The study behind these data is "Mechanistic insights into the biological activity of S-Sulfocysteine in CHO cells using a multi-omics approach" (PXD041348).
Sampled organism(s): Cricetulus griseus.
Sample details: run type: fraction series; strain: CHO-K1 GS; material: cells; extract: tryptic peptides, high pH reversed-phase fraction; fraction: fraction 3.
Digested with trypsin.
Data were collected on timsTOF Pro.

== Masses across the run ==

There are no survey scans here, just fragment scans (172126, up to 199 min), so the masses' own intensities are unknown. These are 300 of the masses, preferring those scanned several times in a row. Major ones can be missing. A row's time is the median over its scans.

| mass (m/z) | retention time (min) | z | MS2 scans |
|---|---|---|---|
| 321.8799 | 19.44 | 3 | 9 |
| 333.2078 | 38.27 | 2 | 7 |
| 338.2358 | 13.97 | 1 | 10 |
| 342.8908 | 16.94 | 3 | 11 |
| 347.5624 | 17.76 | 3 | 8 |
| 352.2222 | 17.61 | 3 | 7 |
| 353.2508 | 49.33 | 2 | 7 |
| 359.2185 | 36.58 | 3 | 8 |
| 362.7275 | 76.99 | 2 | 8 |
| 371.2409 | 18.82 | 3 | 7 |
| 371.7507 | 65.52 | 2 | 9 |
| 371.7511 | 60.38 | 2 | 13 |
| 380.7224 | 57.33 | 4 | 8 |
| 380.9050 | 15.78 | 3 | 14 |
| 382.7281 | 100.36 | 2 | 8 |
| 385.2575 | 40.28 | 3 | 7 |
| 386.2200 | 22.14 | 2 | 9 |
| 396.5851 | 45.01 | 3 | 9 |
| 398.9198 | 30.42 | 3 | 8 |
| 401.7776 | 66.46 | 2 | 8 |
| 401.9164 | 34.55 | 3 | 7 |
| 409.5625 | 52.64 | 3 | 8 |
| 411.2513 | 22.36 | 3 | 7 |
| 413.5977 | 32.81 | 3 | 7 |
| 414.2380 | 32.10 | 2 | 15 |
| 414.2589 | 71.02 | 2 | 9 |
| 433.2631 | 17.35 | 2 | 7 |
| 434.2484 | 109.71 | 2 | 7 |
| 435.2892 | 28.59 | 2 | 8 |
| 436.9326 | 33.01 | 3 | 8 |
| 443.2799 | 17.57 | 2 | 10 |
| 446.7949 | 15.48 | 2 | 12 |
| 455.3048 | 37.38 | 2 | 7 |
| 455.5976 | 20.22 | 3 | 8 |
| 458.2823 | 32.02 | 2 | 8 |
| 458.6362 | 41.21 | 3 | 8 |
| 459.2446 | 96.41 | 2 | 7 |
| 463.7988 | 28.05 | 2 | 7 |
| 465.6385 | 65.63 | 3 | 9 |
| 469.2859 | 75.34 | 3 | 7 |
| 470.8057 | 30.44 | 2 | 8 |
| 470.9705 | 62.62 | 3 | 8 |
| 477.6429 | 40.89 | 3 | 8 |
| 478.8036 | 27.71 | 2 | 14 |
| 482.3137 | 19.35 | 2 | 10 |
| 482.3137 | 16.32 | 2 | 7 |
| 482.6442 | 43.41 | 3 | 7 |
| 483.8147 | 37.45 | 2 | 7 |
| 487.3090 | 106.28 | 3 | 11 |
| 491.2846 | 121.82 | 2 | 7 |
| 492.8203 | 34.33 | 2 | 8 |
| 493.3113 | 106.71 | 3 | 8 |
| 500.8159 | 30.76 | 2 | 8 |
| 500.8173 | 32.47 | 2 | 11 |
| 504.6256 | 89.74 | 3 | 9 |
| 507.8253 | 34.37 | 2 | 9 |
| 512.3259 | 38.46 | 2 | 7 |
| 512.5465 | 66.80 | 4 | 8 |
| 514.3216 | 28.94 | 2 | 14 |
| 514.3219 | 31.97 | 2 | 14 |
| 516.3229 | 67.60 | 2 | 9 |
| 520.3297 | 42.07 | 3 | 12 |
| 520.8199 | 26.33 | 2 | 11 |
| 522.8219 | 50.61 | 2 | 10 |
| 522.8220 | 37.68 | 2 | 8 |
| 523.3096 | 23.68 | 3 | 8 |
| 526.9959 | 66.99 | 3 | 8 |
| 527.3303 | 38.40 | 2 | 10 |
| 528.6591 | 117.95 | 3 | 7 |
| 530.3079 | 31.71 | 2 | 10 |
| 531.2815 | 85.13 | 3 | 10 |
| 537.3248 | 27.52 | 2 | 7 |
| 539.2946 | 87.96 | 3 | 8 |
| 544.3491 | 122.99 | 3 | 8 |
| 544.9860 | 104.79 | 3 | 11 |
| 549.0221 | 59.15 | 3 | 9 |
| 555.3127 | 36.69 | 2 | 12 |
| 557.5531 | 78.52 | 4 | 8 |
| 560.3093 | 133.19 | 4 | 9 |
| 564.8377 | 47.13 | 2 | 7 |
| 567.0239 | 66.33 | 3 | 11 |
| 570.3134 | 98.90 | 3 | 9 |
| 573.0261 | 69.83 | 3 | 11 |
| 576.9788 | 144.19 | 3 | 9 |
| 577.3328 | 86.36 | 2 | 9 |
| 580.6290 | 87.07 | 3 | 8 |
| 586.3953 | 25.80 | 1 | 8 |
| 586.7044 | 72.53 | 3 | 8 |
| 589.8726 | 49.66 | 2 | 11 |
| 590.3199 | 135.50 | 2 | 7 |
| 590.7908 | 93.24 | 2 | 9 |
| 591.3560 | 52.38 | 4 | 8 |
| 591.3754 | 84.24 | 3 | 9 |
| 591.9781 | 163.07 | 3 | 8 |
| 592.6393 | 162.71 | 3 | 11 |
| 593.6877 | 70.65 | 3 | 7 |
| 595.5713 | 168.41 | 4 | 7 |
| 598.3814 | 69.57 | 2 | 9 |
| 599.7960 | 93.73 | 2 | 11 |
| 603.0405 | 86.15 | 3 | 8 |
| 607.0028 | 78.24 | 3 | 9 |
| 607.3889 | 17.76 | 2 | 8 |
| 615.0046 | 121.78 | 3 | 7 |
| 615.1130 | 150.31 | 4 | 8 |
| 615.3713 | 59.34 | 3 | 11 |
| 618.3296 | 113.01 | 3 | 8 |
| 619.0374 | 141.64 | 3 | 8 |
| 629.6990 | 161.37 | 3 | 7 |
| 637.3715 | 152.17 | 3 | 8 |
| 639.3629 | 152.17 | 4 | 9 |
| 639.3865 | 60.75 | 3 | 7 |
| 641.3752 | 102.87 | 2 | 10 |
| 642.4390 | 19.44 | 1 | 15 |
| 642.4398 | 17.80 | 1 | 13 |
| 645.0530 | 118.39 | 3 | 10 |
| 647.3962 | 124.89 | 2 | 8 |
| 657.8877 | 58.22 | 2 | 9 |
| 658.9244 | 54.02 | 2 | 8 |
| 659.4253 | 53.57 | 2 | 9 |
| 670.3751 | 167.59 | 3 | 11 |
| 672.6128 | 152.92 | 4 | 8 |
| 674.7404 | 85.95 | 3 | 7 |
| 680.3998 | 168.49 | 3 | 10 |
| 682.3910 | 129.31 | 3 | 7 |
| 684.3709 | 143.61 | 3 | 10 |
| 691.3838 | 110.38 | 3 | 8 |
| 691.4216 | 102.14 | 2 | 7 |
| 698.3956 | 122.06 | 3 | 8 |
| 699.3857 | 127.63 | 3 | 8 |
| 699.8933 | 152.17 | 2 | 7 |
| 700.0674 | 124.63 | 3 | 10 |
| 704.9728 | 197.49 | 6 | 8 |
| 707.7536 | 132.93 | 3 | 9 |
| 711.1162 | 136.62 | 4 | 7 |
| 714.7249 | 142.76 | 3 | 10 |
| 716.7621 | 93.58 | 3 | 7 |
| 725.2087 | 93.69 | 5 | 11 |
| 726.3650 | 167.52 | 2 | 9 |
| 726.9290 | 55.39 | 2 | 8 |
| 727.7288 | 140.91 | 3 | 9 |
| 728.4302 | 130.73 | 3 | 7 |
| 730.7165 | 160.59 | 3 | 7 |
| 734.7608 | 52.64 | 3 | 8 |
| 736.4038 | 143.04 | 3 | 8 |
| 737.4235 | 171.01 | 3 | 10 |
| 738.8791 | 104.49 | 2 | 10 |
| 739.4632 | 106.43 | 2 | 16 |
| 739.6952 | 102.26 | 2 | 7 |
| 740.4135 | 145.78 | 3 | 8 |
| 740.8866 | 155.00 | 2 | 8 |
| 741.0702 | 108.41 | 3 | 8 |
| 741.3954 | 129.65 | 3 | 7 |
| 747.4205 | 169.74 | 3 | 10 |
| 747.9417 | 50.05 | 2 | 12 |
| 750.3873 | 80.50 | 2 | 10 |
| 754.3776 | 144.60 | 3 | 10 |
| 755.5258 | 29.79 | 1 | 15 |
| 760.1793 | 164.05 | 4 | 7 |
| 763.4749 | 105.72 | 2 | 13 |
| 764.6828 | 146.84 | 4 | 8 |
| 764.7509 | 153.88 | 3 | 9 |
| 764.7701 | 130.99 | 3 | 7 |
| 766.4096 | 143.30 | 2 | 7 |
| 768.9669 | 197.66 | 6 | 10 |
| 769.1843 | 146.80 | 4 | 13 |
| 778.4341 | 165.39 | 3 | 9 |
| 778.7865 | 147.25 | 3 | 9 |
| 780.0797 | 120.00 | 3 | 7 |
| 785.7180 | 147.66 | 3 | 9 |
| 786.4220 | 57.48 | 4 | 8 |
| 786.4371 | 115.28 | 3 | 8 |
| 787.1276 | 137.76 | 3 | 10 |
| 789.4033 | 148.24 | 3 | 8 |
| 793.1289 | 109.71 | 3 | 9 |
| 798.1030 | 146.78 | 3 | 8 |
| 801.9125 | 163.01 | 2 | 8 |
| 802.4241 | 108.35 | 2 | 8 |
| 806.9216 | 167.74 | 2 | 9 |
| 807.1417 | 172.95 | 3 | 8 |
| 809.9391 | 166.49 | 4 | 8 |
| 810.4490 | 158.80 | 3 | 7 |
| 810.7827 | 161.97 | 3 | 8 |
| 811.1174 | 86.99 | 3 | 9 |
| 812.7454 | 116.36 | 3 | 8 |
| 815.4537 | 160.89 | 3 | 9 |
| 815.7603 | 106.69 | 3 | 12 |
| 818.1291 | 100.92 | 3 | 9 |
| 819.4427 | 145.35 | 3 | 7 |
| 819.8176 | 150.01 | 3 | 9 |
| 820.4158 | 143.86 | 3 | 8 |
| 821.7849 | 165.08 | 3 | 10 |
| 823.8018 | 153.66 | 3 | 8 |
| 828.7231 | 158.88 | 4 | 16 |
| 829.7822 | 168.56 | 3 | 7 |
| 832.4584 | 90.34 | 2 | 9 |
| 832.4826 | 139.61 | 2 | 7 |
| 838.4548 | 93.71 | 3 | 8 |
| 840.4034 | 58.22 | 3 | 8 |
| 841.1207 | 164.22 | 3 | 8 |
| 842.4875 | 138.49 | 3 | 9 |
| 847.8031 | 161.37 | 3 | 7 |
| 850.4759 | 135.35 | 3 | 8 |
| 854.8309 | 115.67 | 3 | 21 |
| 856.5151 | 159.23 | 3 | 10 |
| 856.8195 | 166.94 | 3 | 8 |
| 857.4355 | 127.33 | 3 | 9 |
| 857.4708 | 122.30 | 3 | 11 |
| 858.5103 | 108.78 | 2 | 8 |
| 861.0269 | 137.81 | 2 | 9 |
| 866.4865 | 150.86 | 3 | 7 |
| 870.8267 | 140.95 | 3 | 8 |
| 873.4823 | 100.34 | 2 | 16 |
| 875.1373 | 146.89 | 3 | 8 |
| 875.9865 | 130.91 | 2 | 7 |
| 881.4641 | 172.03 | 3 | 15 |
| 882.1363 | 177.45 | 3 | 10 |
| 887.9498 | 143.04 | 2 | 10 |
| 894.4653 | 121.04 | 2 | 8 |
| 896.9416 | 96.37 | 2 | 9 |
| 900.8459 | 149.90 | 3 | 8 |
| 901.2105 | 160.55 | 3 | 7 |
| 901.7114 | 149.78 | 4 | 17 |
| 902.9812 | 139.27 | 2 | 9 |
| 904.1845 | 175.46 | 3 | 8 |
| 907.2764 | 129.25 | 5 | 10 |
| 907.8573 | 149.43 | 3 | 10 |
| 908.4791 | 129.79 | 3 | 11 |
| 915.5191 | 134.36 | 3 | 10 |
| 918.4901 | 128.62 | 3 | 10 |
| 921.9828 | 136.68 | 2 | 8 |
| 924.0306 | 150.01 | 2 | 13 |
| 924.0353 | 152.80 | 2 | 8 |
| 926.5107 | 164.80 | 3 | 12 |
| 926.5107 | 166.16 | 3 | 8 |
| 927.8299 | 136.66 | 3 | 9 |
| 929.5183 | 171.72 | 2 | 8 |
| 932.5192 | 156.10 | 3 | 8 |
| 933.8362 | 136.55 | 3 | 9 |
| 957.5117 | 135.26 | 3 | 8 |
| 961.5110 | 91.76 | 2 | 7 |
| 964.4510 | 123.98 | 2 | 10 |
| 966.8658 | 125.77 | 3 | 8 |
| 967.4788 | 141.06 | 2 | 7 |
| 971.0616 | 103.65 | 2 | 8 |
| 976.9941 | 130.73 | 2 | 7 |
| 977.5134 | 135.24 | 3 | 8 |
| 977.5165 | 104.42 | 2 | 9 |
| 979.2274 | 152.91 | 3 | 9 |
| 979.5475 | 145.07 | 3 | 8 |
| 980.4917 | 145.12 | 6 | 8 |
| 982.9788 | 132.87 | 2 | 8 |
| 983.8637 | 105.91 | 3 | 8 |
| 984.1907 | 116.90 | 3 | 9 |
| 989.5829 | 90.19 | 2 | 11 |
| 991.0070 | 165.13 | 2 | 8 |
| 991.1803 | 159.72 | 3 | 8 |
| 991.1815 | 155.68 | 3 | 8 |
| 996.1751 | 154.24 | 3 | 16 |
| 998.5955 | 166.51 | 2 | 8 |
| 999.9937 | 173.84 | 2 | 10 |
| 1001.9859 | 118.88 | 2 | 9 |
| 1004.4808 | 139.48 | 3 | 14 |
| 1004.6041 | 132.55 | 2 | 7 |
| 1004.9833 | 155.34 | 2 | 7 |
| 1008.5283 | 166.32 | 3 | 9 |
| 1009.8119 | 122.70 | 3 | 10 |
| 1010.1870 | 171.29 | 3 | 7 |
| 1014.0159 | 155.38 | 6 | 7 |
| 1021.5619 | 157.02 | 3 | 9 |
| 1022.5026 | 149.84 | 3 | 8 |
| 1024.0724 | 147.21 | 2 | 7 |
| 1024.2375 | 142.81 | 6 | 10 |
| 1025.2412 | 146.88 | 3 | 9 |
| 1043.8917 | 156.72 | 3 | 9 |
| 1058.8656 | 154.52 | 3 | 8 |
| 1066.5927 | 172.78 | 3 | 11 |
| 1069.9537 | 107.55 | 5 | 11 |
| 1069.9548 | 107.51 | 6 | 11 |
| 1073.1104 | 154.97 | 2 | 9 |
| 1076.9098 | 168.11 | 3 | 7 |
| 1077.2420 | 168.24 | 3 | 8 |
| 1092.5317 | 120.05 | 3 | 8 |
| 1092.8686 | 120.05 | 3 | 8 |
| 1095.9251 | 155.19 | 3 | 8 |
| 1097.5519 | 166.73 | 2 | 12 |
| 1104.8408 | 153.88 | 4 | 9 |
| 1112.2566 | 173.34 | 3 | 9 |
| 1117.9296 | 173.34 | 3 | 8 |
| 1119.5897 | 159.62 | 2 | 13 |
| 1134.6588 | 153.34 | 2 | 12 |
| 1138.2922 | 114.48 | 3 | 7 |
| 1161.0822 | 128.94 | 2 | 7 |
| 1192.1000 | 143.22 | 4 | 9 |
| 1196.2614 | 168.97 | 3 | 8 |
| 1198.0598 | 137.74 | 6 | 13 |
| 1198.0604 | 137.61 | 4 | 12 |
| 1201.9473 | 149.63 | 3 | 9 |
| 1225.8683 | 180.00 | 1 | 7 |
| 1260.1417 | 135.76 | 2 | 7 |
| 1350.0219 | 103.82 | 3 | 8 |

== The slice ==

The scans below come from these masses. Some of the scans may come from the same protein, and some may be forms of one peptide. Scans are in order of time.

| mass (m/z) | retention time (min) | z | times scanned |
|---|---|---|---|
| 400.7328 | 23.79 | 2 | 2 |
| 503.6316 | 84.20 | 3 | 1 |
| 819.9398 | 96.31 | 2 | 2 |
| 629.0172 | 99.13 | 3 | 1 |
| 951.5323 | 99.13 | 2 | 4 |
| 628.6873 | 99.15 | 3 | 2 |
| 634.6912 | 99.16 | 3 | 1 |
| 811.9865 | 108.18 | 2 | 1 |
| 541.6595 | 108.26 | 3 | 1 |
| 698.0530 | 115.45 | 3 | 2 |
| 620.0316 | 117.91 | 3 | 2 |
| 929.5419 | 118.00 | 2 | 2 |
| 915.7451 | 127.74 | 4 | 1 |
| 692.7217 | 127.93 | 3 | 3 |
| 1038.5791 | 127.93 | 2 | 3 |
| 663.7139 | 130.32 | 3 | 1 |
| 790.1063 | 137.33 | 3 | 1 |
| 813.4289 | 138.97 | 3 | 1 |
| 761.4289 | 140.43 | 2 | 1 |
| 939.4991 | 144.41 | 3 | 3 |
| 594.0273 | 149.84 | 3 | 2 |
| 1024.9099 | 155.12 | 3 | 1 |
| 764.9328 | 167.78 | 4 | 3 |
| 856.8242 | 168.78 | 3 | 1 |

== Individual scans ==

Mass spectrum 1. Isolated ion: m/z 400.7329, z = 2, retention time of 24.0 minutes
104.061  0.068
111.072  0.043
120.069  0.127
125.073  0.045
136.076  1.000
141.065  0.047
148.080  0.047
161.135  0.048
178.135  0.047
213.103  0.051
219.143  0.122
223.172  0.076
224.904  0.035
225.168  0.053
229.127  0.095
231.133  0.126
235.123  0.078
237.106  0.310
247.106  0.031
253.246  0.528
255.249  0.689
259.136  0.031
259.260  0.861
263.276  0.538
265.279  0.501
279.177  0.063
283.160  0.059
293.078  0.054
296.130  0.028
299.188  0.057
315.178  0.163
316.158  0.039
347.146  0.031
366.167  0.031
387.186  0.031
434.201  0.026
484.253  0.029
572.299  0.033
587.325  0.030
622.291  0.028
Leading candidate: unassigned

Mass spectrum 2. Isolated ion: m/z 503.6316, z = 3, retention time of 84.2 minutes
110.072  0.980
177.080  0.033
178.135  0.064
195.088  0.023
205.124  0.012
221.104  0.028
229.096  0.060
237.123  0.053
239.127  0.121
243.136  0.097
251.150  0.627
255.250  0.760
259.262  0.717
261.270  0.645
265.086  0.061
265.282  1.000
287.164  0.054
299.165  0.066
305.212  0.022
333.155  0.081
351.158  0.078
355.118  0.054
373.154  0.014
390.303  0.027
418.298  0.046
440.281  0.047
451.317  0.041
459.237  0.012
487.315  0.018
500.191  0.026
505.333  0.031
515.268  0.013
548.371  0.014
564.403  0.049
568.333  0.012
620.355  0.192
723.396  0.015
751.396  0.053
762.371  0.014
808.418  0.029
Leading candidate: [TMTpro]-ISDMGHLK[TMTpro] 99%
Assigned peaks:
- H immonium, 110.072
- whole tag, 305.212
- a1, 390.303
- b1, 418.298
- y1, 451.317
- b2-H2O, 487.315
- b2, 505.333
- y2, 564.403
- b3, 620.355
- b4, 751.396
- b5, 808.418

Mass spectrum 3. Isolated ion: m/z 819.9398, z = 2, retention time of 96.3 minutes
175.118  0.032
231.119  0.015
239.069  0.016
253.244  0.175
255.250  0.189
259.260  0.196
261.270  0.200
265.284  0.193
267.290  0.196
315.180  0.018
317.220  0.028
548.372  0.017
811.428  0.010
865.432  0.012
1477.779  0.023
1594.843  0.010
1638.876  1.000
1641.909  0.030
Leading candidate: [TMTpro]-C[Carbamidomethyl]TNLSEGVLSVR 60%
Assigned peaks:
- y1, 175.118
- prec-NH3++, 811.428
- prec, 1638.876

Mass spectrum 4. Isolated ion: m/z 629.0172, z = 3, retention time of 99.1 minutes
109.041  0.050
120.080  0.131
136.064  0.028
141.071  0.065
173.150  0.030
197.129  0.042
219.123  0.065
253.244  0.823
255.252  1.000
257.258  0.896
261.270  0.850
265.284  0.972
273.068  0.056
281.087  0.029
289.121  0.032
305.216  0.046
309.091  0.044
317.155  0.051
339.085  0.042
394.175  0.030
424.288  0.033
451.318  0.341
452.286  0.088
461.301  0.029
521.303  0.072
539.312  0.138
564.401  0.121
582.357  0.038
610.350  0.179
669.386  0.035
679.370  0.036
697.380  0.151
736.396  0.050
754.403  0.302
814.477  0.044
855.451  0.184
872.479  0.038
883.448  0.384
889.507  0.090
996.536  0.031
Leading candidate: [TMTpro]-FSASGELGN[Ammonia-loss]GNIK[TMTpro] 35%; [TMTpro]-FSASGELGNGN[Ammonia-loss]IK[TMTpro] 35%
The doubt is over which residue is modified.
Assigned peaks (top candidate):
- F immonium, 120.080
- whole tag, 305.216
- a1, 424.288
- y1, 451.318
- b1, 452.286
- b2-H2O, 521.303
- b2, 539.312
- y2, 564.401
- a3, 582.357
- b3, 610.350
- a4, 669.386
- b4-H2O, 679.370
- b4, 697.380
- b5-H2O, 736.396
- b5, 754.403
- a6, 855.451
- y6-NH3, 872.479
- b6, 883.448
- y6, 889.507
- b7, 996.536

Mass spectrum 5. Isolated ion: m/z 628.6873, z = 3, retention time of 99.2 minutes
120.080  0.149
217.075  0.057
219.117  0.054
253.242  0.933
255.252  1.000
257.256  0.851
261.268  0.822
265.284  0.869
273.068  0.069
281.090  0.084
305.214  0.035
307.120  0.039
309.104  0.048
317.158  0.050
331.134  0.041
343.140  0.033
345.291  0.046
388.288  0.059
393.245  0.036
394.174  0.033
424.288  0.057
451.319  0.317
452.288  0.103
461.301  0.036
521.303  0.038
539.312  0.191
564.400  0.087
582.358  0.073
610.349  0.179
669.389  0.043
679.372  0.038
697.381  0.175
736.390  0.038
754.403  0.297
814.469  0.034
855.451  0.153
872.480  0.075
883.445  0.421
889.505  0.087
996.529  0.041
Leading candidate: no confident match

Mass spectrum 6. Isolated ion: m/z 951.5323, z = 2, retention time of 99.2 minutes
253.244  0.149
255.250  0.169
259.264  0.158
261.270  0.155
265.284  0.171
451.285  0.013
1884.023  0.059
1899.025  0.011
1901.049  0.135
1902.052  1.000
Leading candidate: [TMTpro]-FSASGELGNGNIK[TMTpro] 60%
Assigned peaks:
- prec, 1902.052

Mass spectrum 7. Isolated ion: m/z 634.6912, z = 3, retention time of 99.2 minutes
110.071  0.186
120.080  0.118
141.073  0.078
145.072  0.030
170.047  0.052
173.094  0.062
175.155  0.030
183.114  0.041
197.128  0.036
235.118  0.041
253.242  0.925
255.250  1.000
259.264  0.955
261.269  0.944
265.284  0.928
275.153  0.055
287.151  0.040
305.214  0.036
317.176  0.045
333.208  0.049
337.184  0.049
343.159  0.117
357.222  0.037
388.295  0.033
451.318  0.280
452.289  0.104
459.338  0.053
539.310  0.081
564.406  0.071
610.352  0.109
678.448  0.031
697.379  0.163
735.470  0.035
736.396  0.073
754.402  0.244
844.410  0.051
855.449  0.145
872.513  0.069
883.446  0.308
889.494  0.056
Leading candidate: [TMTpro]-FSASGELGNGNIK[TMTpro] 99%
Assigned peaks:
- F immonium, 120.080
- whole tag, 305.214
- y1, 451.318
- b1, 452.289
- b2, 539.310
- y2, 564.406
- b3, 610.352
- y3, 678.448
- b4, 697.379
- y4, 735.470
- b5-H2O, 736.396
- b5, 754.402
- a6, 855.449
- b6, 883.446
- y6-NH3, 889.494

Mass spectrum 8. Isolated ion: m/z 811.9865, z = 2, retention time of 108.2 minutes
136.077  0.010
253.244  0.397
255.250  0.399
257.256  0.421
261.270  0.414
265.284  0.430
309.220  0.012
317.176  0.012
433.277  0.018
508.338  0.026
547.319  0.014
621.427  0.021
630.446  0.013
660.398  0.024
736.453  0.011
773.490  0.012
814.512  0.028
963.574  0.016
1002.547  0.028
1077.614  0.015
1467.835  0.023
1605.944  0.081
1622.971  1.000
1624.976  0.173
Leading candidate: [TMTpro]-QINLNDLGK[TMTpro] 90%
Assigned peaks:
- b1, 433.277
- y2, 508.338
- y3, 621.427
- b3, 660.398
- y4, 736.453
- b4, 773.490
- y6, 963.574
- b6, 1002.547
- y7, 1077.614
- prec, 1622.971

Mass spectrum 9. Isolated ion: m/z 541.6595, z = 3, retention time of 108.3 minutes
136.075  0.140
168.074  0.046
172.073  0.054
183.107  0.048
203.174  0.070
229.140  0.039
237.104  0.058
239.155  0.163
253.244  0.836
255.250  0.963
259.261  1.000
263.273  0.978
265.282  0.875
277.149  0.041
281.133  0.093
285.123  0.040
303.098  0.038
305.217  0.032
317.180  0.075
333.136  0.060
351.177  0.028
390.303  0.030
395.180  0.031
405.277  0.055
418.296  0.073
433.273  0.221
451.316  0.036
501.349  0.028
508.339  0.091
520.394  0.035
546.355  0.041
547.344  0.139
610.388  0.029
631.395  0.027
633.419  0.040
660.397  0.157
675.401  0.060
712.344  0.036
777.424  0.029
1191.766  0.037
Same neutral mass as scan 8, at another charge and at about the same time. Recurring here: that scan's b1, b3 and y2.
Leading candidate: [TMTpro]-QINLNDLGK[TMTpro] 90%
Assigned peaks:
- a1, 405.277
- b1, 433.273
- y1, 451.316
- y2, 508.339
- b2, 546.355
- b3, 660.397

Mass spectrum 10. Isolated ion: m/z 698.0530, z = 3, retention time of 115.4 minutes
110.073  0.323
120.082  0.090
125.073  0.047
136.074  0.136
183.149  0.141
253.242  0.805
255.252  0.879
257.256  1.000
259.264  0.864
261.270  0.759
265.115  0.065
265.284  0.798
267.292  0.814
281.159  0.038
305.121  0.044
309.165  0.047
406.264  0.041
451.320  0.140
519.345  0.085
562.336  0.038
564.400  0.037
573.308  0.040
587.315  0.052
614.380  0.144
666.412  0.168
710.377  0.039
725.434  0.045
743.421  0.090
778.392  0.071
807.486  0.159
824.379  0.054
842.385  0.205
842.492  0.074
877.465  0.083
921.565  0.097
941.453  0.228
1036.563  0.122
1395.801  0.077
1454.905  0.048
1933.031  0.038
Leading candidate: [TMTpro]-SM[Oxidation]STDVPLVVEYK[TMTpro] 90%
Assigned peaks:
- Y immonium, 136.074
- y1, 451.320
- y2, 614.380
- y3, 743.421
- b5-CH4SO, 778.392
- b5-H2O, 824.379
- b5, 842.385
- y4, 842.492
- b6, 941.453

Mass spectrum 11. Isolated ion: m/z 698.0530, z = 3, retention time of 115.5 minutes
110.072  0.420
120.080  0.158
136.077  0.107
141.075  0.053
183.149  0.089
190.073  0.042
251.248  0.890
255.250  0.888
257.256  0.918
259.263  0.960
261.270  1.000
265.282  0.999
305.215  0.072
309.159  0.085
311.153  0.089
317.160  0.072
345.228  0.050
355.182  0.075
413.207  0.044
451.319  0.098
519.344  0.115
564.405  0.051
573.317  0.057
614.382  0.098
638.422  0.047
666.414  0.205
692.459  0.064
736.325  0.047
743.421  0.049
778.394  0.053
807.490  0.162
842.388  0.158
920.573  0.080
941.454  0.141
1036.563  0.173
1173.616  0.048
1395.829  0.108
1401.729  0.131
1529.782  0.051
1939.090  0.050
The same precursor as scan 10 and at about the same time. Shared peaks include scan 10's b5, b6, y1, y2 and y3.
Leading candidate: [TMTpro]-SM[Oxidation]STDVPLVVEYK[TMTpro] 75%
Assigned peaks:
- Y immonium, 136.077
- whole tag, 305.215
- y1, 451.319
- y2, 614.382
- y3, 743.421
- b5-CH4SO, 778.394
- b5, 842.388
- b6, 941.454

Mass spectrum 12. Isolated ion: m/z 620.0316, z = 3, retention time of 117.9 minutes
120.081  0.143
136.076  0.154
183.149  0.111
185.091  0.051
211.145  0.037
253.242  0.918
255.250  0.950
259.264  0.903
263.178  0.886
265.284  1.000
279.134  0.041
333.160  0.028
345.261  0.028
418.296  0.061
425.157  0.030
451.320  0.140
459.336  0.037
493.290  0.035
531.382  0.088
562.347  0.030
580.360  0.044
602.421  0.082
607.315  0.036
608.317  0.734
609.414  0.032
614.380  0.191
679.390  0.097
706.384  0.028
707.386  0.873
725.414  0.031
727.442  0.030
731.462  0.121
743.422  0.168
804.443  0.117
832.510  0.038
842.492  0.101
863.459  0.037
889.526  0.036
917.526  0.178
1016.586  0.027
Compared with scan 10, the neutral mass is about 234.06 Da lighter. Shared peaks include scan 10's y1, y2, y3 and y4. Moved by the same mass: that scan's b5 to 608.317 (b3 here), b6 to 707.386 (b4 here).
Leading candidate: [TMTpro]-STDVPLVVEYK[TMTpro] 99%
Assigned peaks:
- Y immonium, 136.076
- y1, 451.320
- b2, 493.290
- b3, 608.317
- y2, 614.380
- a4, 679.390
- b4, 707.386
- y3-H2O, 725.414
- y3, 743.422
- b5, 804.443
- y4, 842.492
- a6, 889.526
- b6, 917.526
- b7, 1016.586

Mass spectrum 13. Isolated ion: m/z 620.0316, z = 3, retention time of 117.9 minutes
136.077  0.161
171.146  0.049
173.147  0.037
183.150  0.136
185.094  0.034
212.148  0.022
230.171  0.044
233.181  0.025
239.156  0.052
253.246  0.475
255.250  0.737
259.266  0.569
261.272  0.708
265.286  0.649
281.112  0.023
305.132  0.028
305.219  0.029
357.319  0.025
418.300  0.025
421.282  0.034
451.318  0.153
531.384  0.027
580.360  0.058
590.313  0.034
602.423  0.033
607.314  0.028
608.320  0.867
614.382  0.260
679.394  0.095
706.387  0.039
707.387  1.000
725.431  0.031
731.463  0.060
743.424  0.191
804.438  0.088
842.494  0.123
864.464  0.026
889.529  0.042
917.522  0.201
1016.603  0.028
Same precursor as scan 12 and at about the same time. The peaks in common include that scan's b4, b5, b6, b7, y1, y2, y3 and y4.
Leading candidate: [TMTpro]-STDVPLVVEYK[TMTpro] 99%
Assigned peaks:
- Y immonium, 136.077
- y1, 451.318
- b3-H2O, 590.313
- b3, 608.320
- y2, 614.382
- a4, 679.394
- b4, 707.387
- y3, 743.424
- b5, 804.438
- y4, 842.494
- a6, 889.529
- b6, 917.522
- b7, 1016.603

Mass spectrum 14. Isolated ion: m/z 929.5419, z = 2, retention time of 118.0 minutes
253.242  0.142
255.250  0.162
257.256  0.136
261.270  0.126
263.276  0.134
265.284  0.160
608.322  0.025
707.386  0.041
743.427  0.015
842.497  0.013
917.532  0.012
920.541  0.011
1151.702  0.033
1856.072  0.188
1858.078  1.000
The same neutral mass as scan 12, at another charge and at about the same time. The peaks in common include scan 12's b3, b4, b6, y3 and y4.
Leading candidate: [TMTpro]-STDVPLVVEYK[TMTpro] 90%
Assigned peaks:
- b3, 608.322
- b4, 707.386
- y3, 743.427
- y4, 842.497
- b6, 917.532
- prec-H2O++, 920.541
- y7, 1151.702
- prec, 1858.078

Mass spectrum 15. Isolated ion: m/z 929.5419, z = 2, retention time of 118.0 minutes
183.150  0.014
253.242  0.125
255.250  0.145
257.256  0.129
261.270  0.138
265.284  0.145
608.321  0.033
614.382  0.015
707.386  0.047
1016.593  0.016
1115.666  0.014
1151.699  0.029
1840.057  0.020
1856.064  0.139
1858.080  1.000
The same precursor as scan 14 and at about the same time. Shared peaks include scan 14's b3, b4 and y7.
Leading candidate: [TMTpro]-STDVPLVVEYK[TMTpro] 90%
Assigned peaks:
- b3, 608.321
- y2, 614.382
- b4, 707.386
- b7, 1016.593
- b8, 1115.666
- y7, 1151.699
- prec, 1858.080

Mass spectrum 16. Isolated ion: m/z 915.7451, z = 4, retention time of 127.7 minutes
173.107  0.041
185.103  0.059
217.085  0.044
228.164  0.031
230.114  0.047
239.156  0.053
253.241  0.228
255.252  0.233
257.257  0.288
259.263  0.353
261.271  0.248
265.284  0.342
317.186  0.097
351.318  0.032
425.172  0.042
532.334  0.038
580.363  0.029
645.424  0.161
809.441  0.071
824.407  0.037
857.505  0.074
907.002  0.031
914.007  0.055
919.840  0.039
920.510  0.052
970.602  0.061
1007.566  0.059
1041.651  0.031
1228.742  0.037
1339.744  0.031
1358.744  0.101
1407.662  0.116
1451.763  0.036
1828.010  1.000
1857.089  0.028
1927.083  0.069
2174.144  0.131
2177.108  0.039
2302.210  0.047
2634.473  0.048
Leading candidate: [TMTpro]-LNIPDIATDTQC[Carbamidomethyl]SVPIQC[Carbamidomethyl]TDK[TMTpro]TEK[TMTpro] 99%
Assigned peaks:
- internal TQ, 230.114
- b2, 532.334
- y2, 580.363
- b3, 645.424
- y8++, 809.441
- b5, 857.505
- b6, 970.602
- y12++, 1007.566
- y5, 1228.742
- b10, 1358.744
- y10, 1828.010
- y11, 1927.083
- y13, 2174.144
- y14, 2302.210

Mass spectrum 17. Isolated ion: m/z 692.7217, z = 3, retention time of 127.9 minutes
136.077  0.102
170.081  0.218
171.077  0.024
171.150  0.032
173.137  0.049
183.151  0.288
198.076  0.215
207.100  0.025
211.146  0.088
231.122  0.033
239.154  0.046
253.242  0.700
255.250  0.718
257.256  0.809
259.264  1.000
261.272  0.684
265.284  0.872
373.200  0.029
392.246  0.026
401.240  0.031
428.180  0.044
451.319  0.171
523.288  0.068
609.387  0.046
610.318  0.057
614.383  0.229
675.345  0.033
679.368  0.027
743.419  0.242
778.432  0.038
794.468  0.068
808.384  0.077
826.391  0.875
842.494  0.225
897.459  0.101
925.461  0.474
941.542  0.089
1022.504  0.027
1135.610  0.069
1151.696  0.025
Against scan 10, this peptide measures about 15.99 Da lighter. The peaks in common include that scan's y1, y2, y3 and y4. Moved by the same mass: that scan's b5 to 826.391, b6 to 925.461.
Leading candidate: [TMTpro]-SMSTDVPLVVEYK[TMTpro] 99%
Assigned peaks:
- Y immonium, 136.077
- b1, 392.246
- y1, 451.319
- b2, 523.288
- b3, 610.318
- y2, 614.383
- y3, 743.419
- b5-H2O, 808.384
- b5, 826.391
- y4, 842.494
- b6, 925.461
- b7, 1022.504
- y7, 1151.696

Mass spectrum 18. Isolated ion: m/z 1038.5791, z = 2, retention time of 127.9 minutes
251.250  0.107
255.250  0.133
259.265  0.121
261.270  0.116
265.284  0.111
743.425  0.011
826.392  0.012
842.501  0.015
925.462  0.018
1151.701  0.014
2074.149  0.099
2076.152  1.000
The same neutral mass as scan 17, in a different charge state and at about the same time. Shared peaks include scan 17's b5, b6, y3, y4 and y7.
Leading candidate: [TMTpro]-SMSTDVPLVVEYK[TMTpro] 90%
Assigned peaks:
- y3, 743.425
- b5, 826.392
- y4, 842.501
- b6, 925.462
- y7, 1151.701
- prec, 2076.152

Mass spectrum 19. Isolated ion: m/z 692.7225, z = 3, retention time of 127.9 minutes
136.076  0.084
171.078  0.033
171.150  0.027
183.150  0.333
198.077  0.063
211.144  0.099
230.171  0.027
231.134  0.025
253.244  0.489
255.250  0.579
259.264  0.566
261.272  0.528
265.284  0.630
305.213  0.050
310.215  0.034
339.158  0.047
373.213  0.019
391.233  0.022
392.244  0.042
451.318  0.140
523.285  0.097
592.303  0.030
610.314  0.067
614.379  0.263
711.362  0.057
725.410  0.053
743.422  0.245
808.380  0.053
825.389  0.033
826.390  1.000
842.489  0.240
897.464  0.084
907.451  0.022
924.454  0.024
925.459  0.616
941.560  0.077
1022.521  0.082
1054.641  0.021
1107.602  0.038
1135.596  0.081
The same neutral mass as scan 18, at another charge and at about the same time. Recurring here: that scan's b5, b6, y3 and y4.
Leading candidate: [TMTpro]-SMSTDVPLVVEYK[TMTpro] 99%
Assigned peaks:
- Y immonium, 136.076
- internal PL-CO, 183.150
- internal PL, 211.144
- whole tag, 305.213
- b1, 392.244
- y1, 451.318
- b2, 523.285
- b3-H2O, 592.303
- b3, 610.314
- y2, 614.379
- b4, 711.362
- y3-H2O, 725.410
- y3, 743.422
- b5-H2O, 808.380
- b5, 826.390
- y4, 842.489
- a6, 897.464
- b6-H2O, 907.451
- b6, 925.459
- y5, 941.560
- y6, 1054.641
- a8, 1107.602
- b8, 1135.596

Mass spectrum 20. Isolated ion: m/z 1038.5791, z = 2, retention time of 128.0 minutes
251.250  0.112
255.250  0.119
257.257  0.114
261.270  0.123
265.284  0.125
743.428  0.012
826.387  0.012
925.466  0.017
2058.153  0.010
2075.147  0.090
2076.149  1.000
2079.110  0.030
Same precursor as scan 18 and at about the same time. Recurring here: scan 18's b5, b6 and y3.
Leading candidate: [TMTpro]-SMSTDVPLVVEYK[TMTpro] 90%
Assigned peaks:
- y3, 743.428
- b5, 826.387
- b6, 925.466
- prec, 2076.149

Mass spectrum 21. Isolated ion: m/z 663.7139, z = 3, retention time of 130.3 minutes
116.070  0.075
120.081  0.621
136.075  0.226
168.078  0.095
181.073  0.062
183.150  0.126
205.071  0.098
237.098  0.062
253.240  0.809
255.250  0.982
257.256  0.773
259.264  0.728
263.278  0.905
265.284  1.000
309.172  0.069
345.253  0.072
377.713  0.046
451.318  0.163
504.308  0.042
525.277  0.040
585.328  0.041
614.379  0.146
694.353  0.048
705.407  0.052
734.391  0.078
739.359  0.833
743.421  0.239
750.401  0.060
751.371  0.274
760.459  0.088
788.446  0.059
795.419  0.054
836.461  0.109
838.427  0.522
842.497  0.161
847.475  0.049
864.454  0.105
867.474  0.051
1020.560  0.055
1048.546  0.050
Against scan 17, the neutral mass is about 87.02 Da lighter. The peaks in common include scan 17's y1, y2, y3 and y4. Shifted by that mass: that scan's b5 to 739.359 (b4 here), b6 to 838.427 (b5 here).
Leading candidate: [TMTpro]-MSTDVPLVVEYK[TMTpro] 99%
Assigned peaks:
- Y immonium, 136.075
- y1, 451.318
- y2, 614.379
- b4, 739.359
- y3, 743.421
- b5, 838.427
- y4, 842.497

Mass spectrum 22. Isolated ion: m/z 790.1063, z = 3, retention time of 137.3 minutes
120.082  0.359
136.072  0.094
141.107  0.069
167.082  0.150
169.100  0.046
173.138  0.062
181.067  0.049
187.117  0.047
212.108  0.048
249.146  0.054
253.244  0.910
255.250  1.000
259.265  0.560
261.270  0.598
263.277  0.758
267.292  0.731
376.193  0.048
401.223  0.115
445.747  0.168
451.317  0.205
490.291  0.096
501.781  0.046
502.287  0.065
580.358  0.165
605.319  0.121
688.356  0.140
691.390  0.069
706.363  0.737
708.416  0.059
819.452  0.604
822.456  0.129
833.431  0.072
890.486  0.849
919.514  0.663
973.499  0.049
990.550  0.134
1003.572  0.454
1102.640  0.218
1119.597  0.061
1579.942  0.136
Leading candidate: [TMTpro]-NADTLALVFEAPNQEK[TMTpro] 99%
Assigned peaks:
- F immonium, 120.082
- y1, 451.317
- b2, 490.291
- y2, 580.358
- b3, 605.319
- b4-H2O, 688.356
- y3-NH3, 691.390
- b4, 706.363
- y3, 708.416
- b5, 819.452
- y4, 822.456
- b6, 890.486
- y5, 919.514
- y6, 990.550
- b7, 1003.572
- b8, 1102.640
- y7, 1119.597

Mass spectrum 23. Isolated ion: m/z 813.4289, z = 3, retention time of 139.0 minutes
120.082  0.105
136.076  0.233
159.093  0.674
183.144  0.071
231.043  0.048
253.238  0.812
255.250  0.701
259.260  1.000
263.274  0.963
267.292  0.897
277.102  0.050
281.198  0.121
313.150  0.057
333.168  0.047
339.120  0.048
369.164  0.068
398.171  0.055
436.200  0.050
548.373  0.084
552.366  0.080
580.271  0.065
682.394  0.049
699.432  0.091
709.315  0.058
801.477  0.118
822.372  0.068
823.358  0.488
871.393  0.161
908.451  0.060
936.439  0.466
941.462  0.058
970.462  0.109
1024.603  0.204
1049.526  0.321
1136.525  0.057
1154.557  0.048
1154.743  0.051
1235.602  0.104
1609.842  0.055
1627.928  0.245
Leading candidate: [TMTpro]-YC[Carbamidomethyl]NEVTTEIPLDFTK[TMTpro] 90%
Assigned peaks:
- F immonium, 120.082
- Y immonium, 136.076
- y2, 552.366
- y3, 699.432
- b4, 871.393
- b5, 970.462
- y6, 1024.603
- b7-H2O, 1154.557

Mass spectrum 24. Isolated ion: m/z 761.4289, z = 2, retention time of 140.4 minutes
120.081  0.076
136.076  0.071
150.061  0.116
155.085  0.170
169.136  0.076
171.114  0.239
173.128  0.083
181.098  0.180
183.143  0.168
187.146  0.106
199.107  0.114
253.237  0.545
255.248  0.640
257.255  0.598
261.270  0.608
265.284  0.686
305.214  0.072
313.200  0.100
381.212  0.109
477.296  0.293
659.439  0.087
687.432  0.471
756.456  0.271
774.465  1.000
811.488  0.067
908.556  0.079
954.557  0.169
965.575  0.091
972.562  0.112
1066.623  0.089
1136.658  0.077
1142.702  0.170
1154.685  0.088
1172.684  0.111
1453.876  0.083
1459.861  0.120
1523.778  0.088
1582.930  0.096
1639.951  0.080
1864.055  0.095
Leading candidate: [TMTpro]-ATPLSPTVTLSM 99%
Assigned peaks:
- whole tag, 305.214
- b2, 477.296
- a4, 659.439
- b4, 687.432
- b5-H2O, 756.456
- b5, 774.465
- b7-H2O, 954.557
- b7, 972.562
- b9, 1172.684

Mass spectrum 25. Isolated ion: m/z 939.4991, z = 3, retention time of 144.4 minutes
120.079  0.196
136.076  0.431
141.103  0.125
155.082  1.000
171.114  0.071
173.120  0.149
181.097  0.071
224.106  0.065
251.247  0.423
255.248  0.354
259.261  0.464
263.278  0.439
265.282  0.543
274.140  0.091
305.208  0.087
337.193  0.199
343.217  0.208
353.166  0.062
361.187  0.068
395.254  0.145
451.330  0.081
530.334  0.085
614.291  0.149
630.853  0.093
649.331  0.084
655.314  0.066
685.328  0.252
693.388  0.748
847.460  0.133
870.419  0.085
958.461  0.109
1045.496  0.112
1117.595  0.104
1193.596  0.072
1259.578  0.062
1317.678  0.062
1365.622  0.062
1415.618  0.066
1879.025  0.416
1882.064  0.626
Leading candidate: unknown

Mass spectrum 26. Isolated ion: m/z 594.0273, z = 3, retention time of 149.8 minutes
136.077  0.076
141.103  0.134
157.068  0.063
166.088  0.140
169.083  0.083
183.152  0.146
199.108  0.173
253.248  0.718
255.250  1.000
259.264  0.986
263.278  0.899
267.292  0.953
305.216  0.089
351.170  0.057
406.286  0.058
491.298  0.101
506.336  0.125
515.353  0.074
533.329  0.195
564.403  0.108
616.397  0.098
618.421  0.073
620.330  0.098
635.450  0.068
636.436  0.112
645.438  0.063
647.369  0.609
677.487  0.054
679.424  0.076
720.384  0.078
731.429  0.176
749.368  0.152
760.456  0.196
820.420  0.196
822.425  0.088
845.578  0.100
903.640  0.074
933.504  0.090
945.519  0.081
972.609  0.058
Leading candidate: [TMTpro]-DINLVIEDLK[TMTpro] 90%
Assigned peaks:
- whole tag, 305.216
- b2, 533.329
- y2, 564.403
- b3, 647.369
- y3, 679.424
- b4, 760.456
- b6, 972.609

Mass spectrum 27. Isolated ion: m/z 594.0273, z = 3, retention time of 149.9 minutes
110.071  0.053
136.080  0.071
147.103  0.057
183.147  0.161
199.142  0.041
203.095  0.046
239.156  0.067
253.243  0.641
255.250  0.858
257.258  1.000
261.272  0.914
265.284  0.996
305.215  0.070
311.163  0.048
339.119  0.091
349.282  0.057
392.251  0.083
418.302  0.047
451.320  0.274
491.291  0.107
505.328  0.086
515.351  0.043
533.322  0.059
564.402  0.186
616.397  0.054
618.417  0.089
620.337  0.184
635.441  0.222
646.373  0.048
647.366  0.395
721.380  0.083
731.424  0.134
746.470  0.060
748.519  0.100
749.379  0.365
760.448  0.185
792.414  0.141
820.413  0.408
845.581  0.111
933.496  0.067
Same precursor as scan 26 and at about the same time. The peaks in common include scan 26's b2, b3, b4 and y2.
Leading candidate: [TMTpro]-DINLVIEDLK[TMTpro] 90%
Assigned peaks:
- whole tag, 305.215
- a1, 392.251
- y1, 451.320
- a2, 505.328
- b2, 533.322
- y2, 564.402
- b3, 647.366
- b4, 760.448
Looks chimeric with: [TMTpro]-WEEAIPLALK[TMTpro], charge 3, m/z 593.36; its peaks: b2 620.337, y3 635.441, y4 748.519, b3 749.379, b4 820.413, b5 933.496

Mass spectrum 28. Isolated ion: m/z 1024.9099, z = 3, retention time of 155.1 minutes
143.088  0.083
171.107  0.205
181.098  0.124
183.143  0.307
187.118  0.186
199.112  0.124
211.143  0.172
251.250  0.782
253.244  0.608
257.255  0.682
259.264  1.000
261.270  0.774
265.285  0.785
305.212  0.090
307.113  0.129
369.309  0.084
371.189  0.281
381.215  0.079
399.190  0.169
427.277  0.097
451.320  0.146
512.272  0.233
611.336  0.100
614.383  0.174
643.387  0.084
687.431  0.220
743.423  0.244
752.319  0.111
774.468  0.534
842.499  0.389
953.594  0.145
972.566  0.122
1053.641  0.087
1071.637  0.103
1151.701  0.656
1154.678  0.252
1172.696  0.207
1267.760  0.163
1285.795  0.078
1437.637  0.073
Relative to scan 10, this peptide measures about 980.57 Da heavier. Shared peaks include scan 10's y1, y2, y3 and y4.
Leading candidate: [TMTpro]-ATPLSPTVTLSM[Oxidation]STDVPLVVEYK[TMTpro] 90%
Assigned peaks:
- whole tag, 305.212
- y1, 451.320
- y2, 614.383
- b4, 687.431
- y3, 743.423
- b5, 774.468
- y4, 842.499
- b7, 972.566
- b8, 1071.637
- y7, 1151.701
- b9-H2O, 1154.678
- b9, 1172.696
- b10-H2O, 1267.760

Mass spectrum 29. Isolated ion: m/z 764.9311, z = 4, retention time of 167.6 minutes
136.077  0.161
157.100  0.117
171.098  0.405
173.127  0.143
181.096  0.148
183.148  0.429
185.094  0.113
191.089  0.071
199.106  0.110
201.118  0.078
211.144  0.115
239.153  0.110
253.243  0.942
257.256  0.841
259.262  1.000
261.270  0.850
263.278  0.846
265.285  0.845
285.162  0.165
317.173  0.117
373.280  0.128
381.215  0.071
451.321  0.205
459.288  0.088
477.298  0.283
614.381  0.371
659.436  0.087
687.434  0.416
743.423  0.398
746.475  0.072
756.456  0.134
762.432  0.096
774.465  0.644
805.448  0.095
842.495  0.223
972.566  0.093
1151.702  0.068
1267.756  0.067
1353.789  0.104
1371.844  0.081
Relative to scan 28, this peptide measures about 16.01 Da lighter. Shared peaks include that scan's b4, b5, b7, y1, y2, y3, y4 and y7.
Leading candidate: [TMTpro]-ATPLSPTVTLSMSTDVPLVVEYK[TMTpro] 90%
Assigned peaks:
- Y immonium, 136.077
- y1, 451.321
- b2-H2O, 459.288
- b2, 477.298
- y2, 614.381
- a4, 659.436
- b4, 687.434
- y3, 743.423
- a5, 746.475
- b5-H2O, 756.456
- b5, 774.465
- y4, 842.495
- b7, 972.566
- y7, 1151.702
- b10-H2O, 1267.756

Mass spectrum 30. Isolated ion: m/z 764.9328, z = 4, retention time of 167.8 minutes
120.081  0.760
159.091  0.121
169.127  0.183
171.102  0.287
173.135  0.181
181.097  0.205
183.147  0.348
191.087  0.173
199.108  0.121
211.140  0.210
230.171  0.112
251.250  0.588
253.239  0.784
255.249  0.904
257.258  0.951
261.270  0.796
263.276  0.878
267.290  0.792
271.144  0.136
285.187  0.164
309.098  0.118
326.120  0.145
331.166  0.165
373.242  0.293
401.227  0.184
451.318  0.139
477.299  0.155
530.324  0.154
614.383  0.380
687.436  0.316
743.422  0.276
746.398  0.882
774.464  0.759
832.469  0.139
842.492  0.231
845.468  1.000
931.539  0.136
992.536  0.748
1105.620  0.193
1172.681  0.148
Same precursor as scan 29 and at about the same time. Shared peaks include that scan's b2, b4, b5, y1, y2, y3 and y4.
Leading candidate: [TMTpro]-ATPLSPTVTLSMSTDVPLVVEYK[TMTpro] 90%
Assigned peaks:
- y1, 451.318
- b2, 477.299
- y2, 614.383
- b4, 687.436
- y3, 743.422
- b5, 774.464
- y4, 842.492
- b9, 1172.681

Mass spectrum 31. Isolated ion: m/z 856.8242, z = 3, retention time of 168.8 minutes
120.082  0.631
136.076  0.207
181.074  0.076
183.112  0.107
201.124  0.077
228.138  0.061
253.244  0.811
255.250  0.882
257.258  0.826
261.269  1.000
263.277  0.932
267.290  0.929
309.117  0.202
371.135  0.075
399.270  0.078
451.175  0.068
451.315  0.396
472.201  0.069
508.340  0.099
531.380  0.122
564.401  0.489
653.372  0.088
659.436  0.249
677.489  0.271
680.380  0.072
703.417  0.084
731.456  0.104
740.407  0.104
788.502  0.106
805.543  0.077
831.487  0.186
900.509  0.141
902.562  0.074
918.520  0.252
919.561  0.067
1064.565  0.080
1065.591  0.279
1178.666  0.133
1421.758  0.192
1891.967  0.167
Leading candidate: [TMTpro]-LLQGDSFLNEDLNQLIK[TMTpro] 99%
Assigned peaks:
- F immonium, 120.082
- y1, 451.315
- internal LNED, 472.201
- b2, 531.380
- y2, 564.401
- b3, 659.436
- y3, 677.489
- y4, 805.543
- b5, 831.487
- b6-H2O, 900.509
- y5-NH3, 902.562
- b6, 918.520
- b7, 1065.591
- b8, 1178.666
- b10, 1421.758
- b14, 1891.967

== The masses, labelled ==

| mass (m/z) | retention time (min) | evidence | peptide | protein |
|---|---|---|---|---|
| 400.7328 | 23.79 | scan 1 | no label | - |
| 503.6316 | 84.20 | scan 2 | [TMTpro]-ISDMGHLK[TMTpro] | PCNA |
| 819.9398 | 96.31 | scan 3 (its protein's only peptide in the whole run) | [TMTpro]-C[Carbamidomethyl]TNLSEGVLSVR (uncertain) | Ext2, if the peptide is right (rests on one peptide) |
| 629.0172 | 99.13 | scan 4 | [TMTpro]-FSASGELGN[Ammonia-loss]GNIK[TMTpro] (only a guess) | PCNA, if the peptide is right |
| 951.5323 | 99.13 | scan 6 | [TMTpro]-FSASGELGNGNIK[TMTpro] (uncertain) | PCNA, if the peptide is right |
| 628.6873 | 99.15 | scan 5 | no label | - |
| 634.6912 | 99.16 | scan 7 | [TMTpro]-FSASGELGNGNIK[TMTpro] | PCNA |
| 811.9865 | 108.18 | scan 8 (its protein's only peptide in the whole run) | [TMTpro]-QINLNDLGK[TMTpro] | PrdX deacylase domain-containing protein 1 (A0A061IQT4) (rests on one peptide) |
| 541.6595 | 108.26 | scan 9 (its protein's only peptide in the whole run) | [TMTpro]-QINLNDLGK[TMTpro] | PrdX deacylase domain-containing protein 1 (A0A061IQT4) (rests on one peptide) |
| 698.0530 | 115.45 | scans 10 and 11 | [TMTpro]-SM[Oxidation]STDVPLVVEYK[TMTpro] | PCNA |
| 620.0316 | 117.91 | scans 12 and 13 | [TMTpro]-STDVPLVVEYK[TMTpro] | PCNA |
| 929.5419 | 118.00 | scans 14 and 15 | [TMTpro]-STDVPLVVEYK[TMTpro] | PCNA |
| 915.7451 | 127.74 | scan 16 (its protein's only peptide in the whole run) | [TMTpro]-LNIPDIATDTQC[Carbamidomethyl]SVPIQC[Carbamidomethyl]TDK[TMTpro]TEK[TMTpro] | Tank (rests on one peptide) |
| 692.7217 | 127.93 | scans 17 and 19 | [TMTpro]-SMSTDVPLVVEYK[TMTpro] | PCNA |
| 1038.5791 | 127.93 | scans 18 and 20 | [TMTpro]-SMSTDVPLVVEYK[TMTpro] | PCNA |
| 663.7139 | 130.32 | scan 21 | [TMTpro]-MSTDVPLVVEYK[TMTpro] | PCNA |
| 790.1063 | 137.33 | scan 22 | [TMTpro]-NADTLALVFEAPNQEK[TMTpro] | PCNA |
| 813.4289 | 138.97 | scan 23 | [TMTpro]-YC[Carbamidomethyl]NEVTTEIPLDFTK[TMTpro] | NOC3L |
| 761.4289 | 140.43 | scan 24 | [TMTpro]-ATPLSPTVTLSM | PCNA |
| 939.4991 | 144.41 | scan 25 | no label | - |
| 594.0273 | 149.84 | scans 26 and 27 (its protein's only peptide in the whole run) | [TMTpro]-DINLVIEDLK[TMTpro] | Haus1 (rests on one peptide) |
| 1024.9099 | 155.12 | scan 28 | [TMTpro]-ATPLSPTVTLSM[Oxidation]STDVPLVVEYK[TMTpro] | PCNA |
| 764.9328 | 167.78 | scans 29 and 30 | [TMTpro]-ATPLSPTVTLSMSTDVPLVVEYK[TMTpro] | PCNA |
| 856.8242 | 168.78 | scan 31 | [TMTpro]-LLQGDSFLNEDLNQLIK[TMTpro] | NOC3L |

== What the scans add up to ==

- Scans 2, 7, 10, 12, 13, 14, 15, 17, 18, 19, 20, 21, 22, 24, 28, 29 and 30: 8 peptides of Proliferating cell nuclear antigen (PCNA, P57761). These scans cover residues 95-110, 169-181 and 218-248 of its 261 residues. Scans 4, 6 and 11 may belong here too.
- Scans 23 and 31: 2 peptides of Nucleolar complex protein 3 homolog (NOC3L, Q91Y26). These scans cover residues 761-777 and 779-793 of its 800 residues.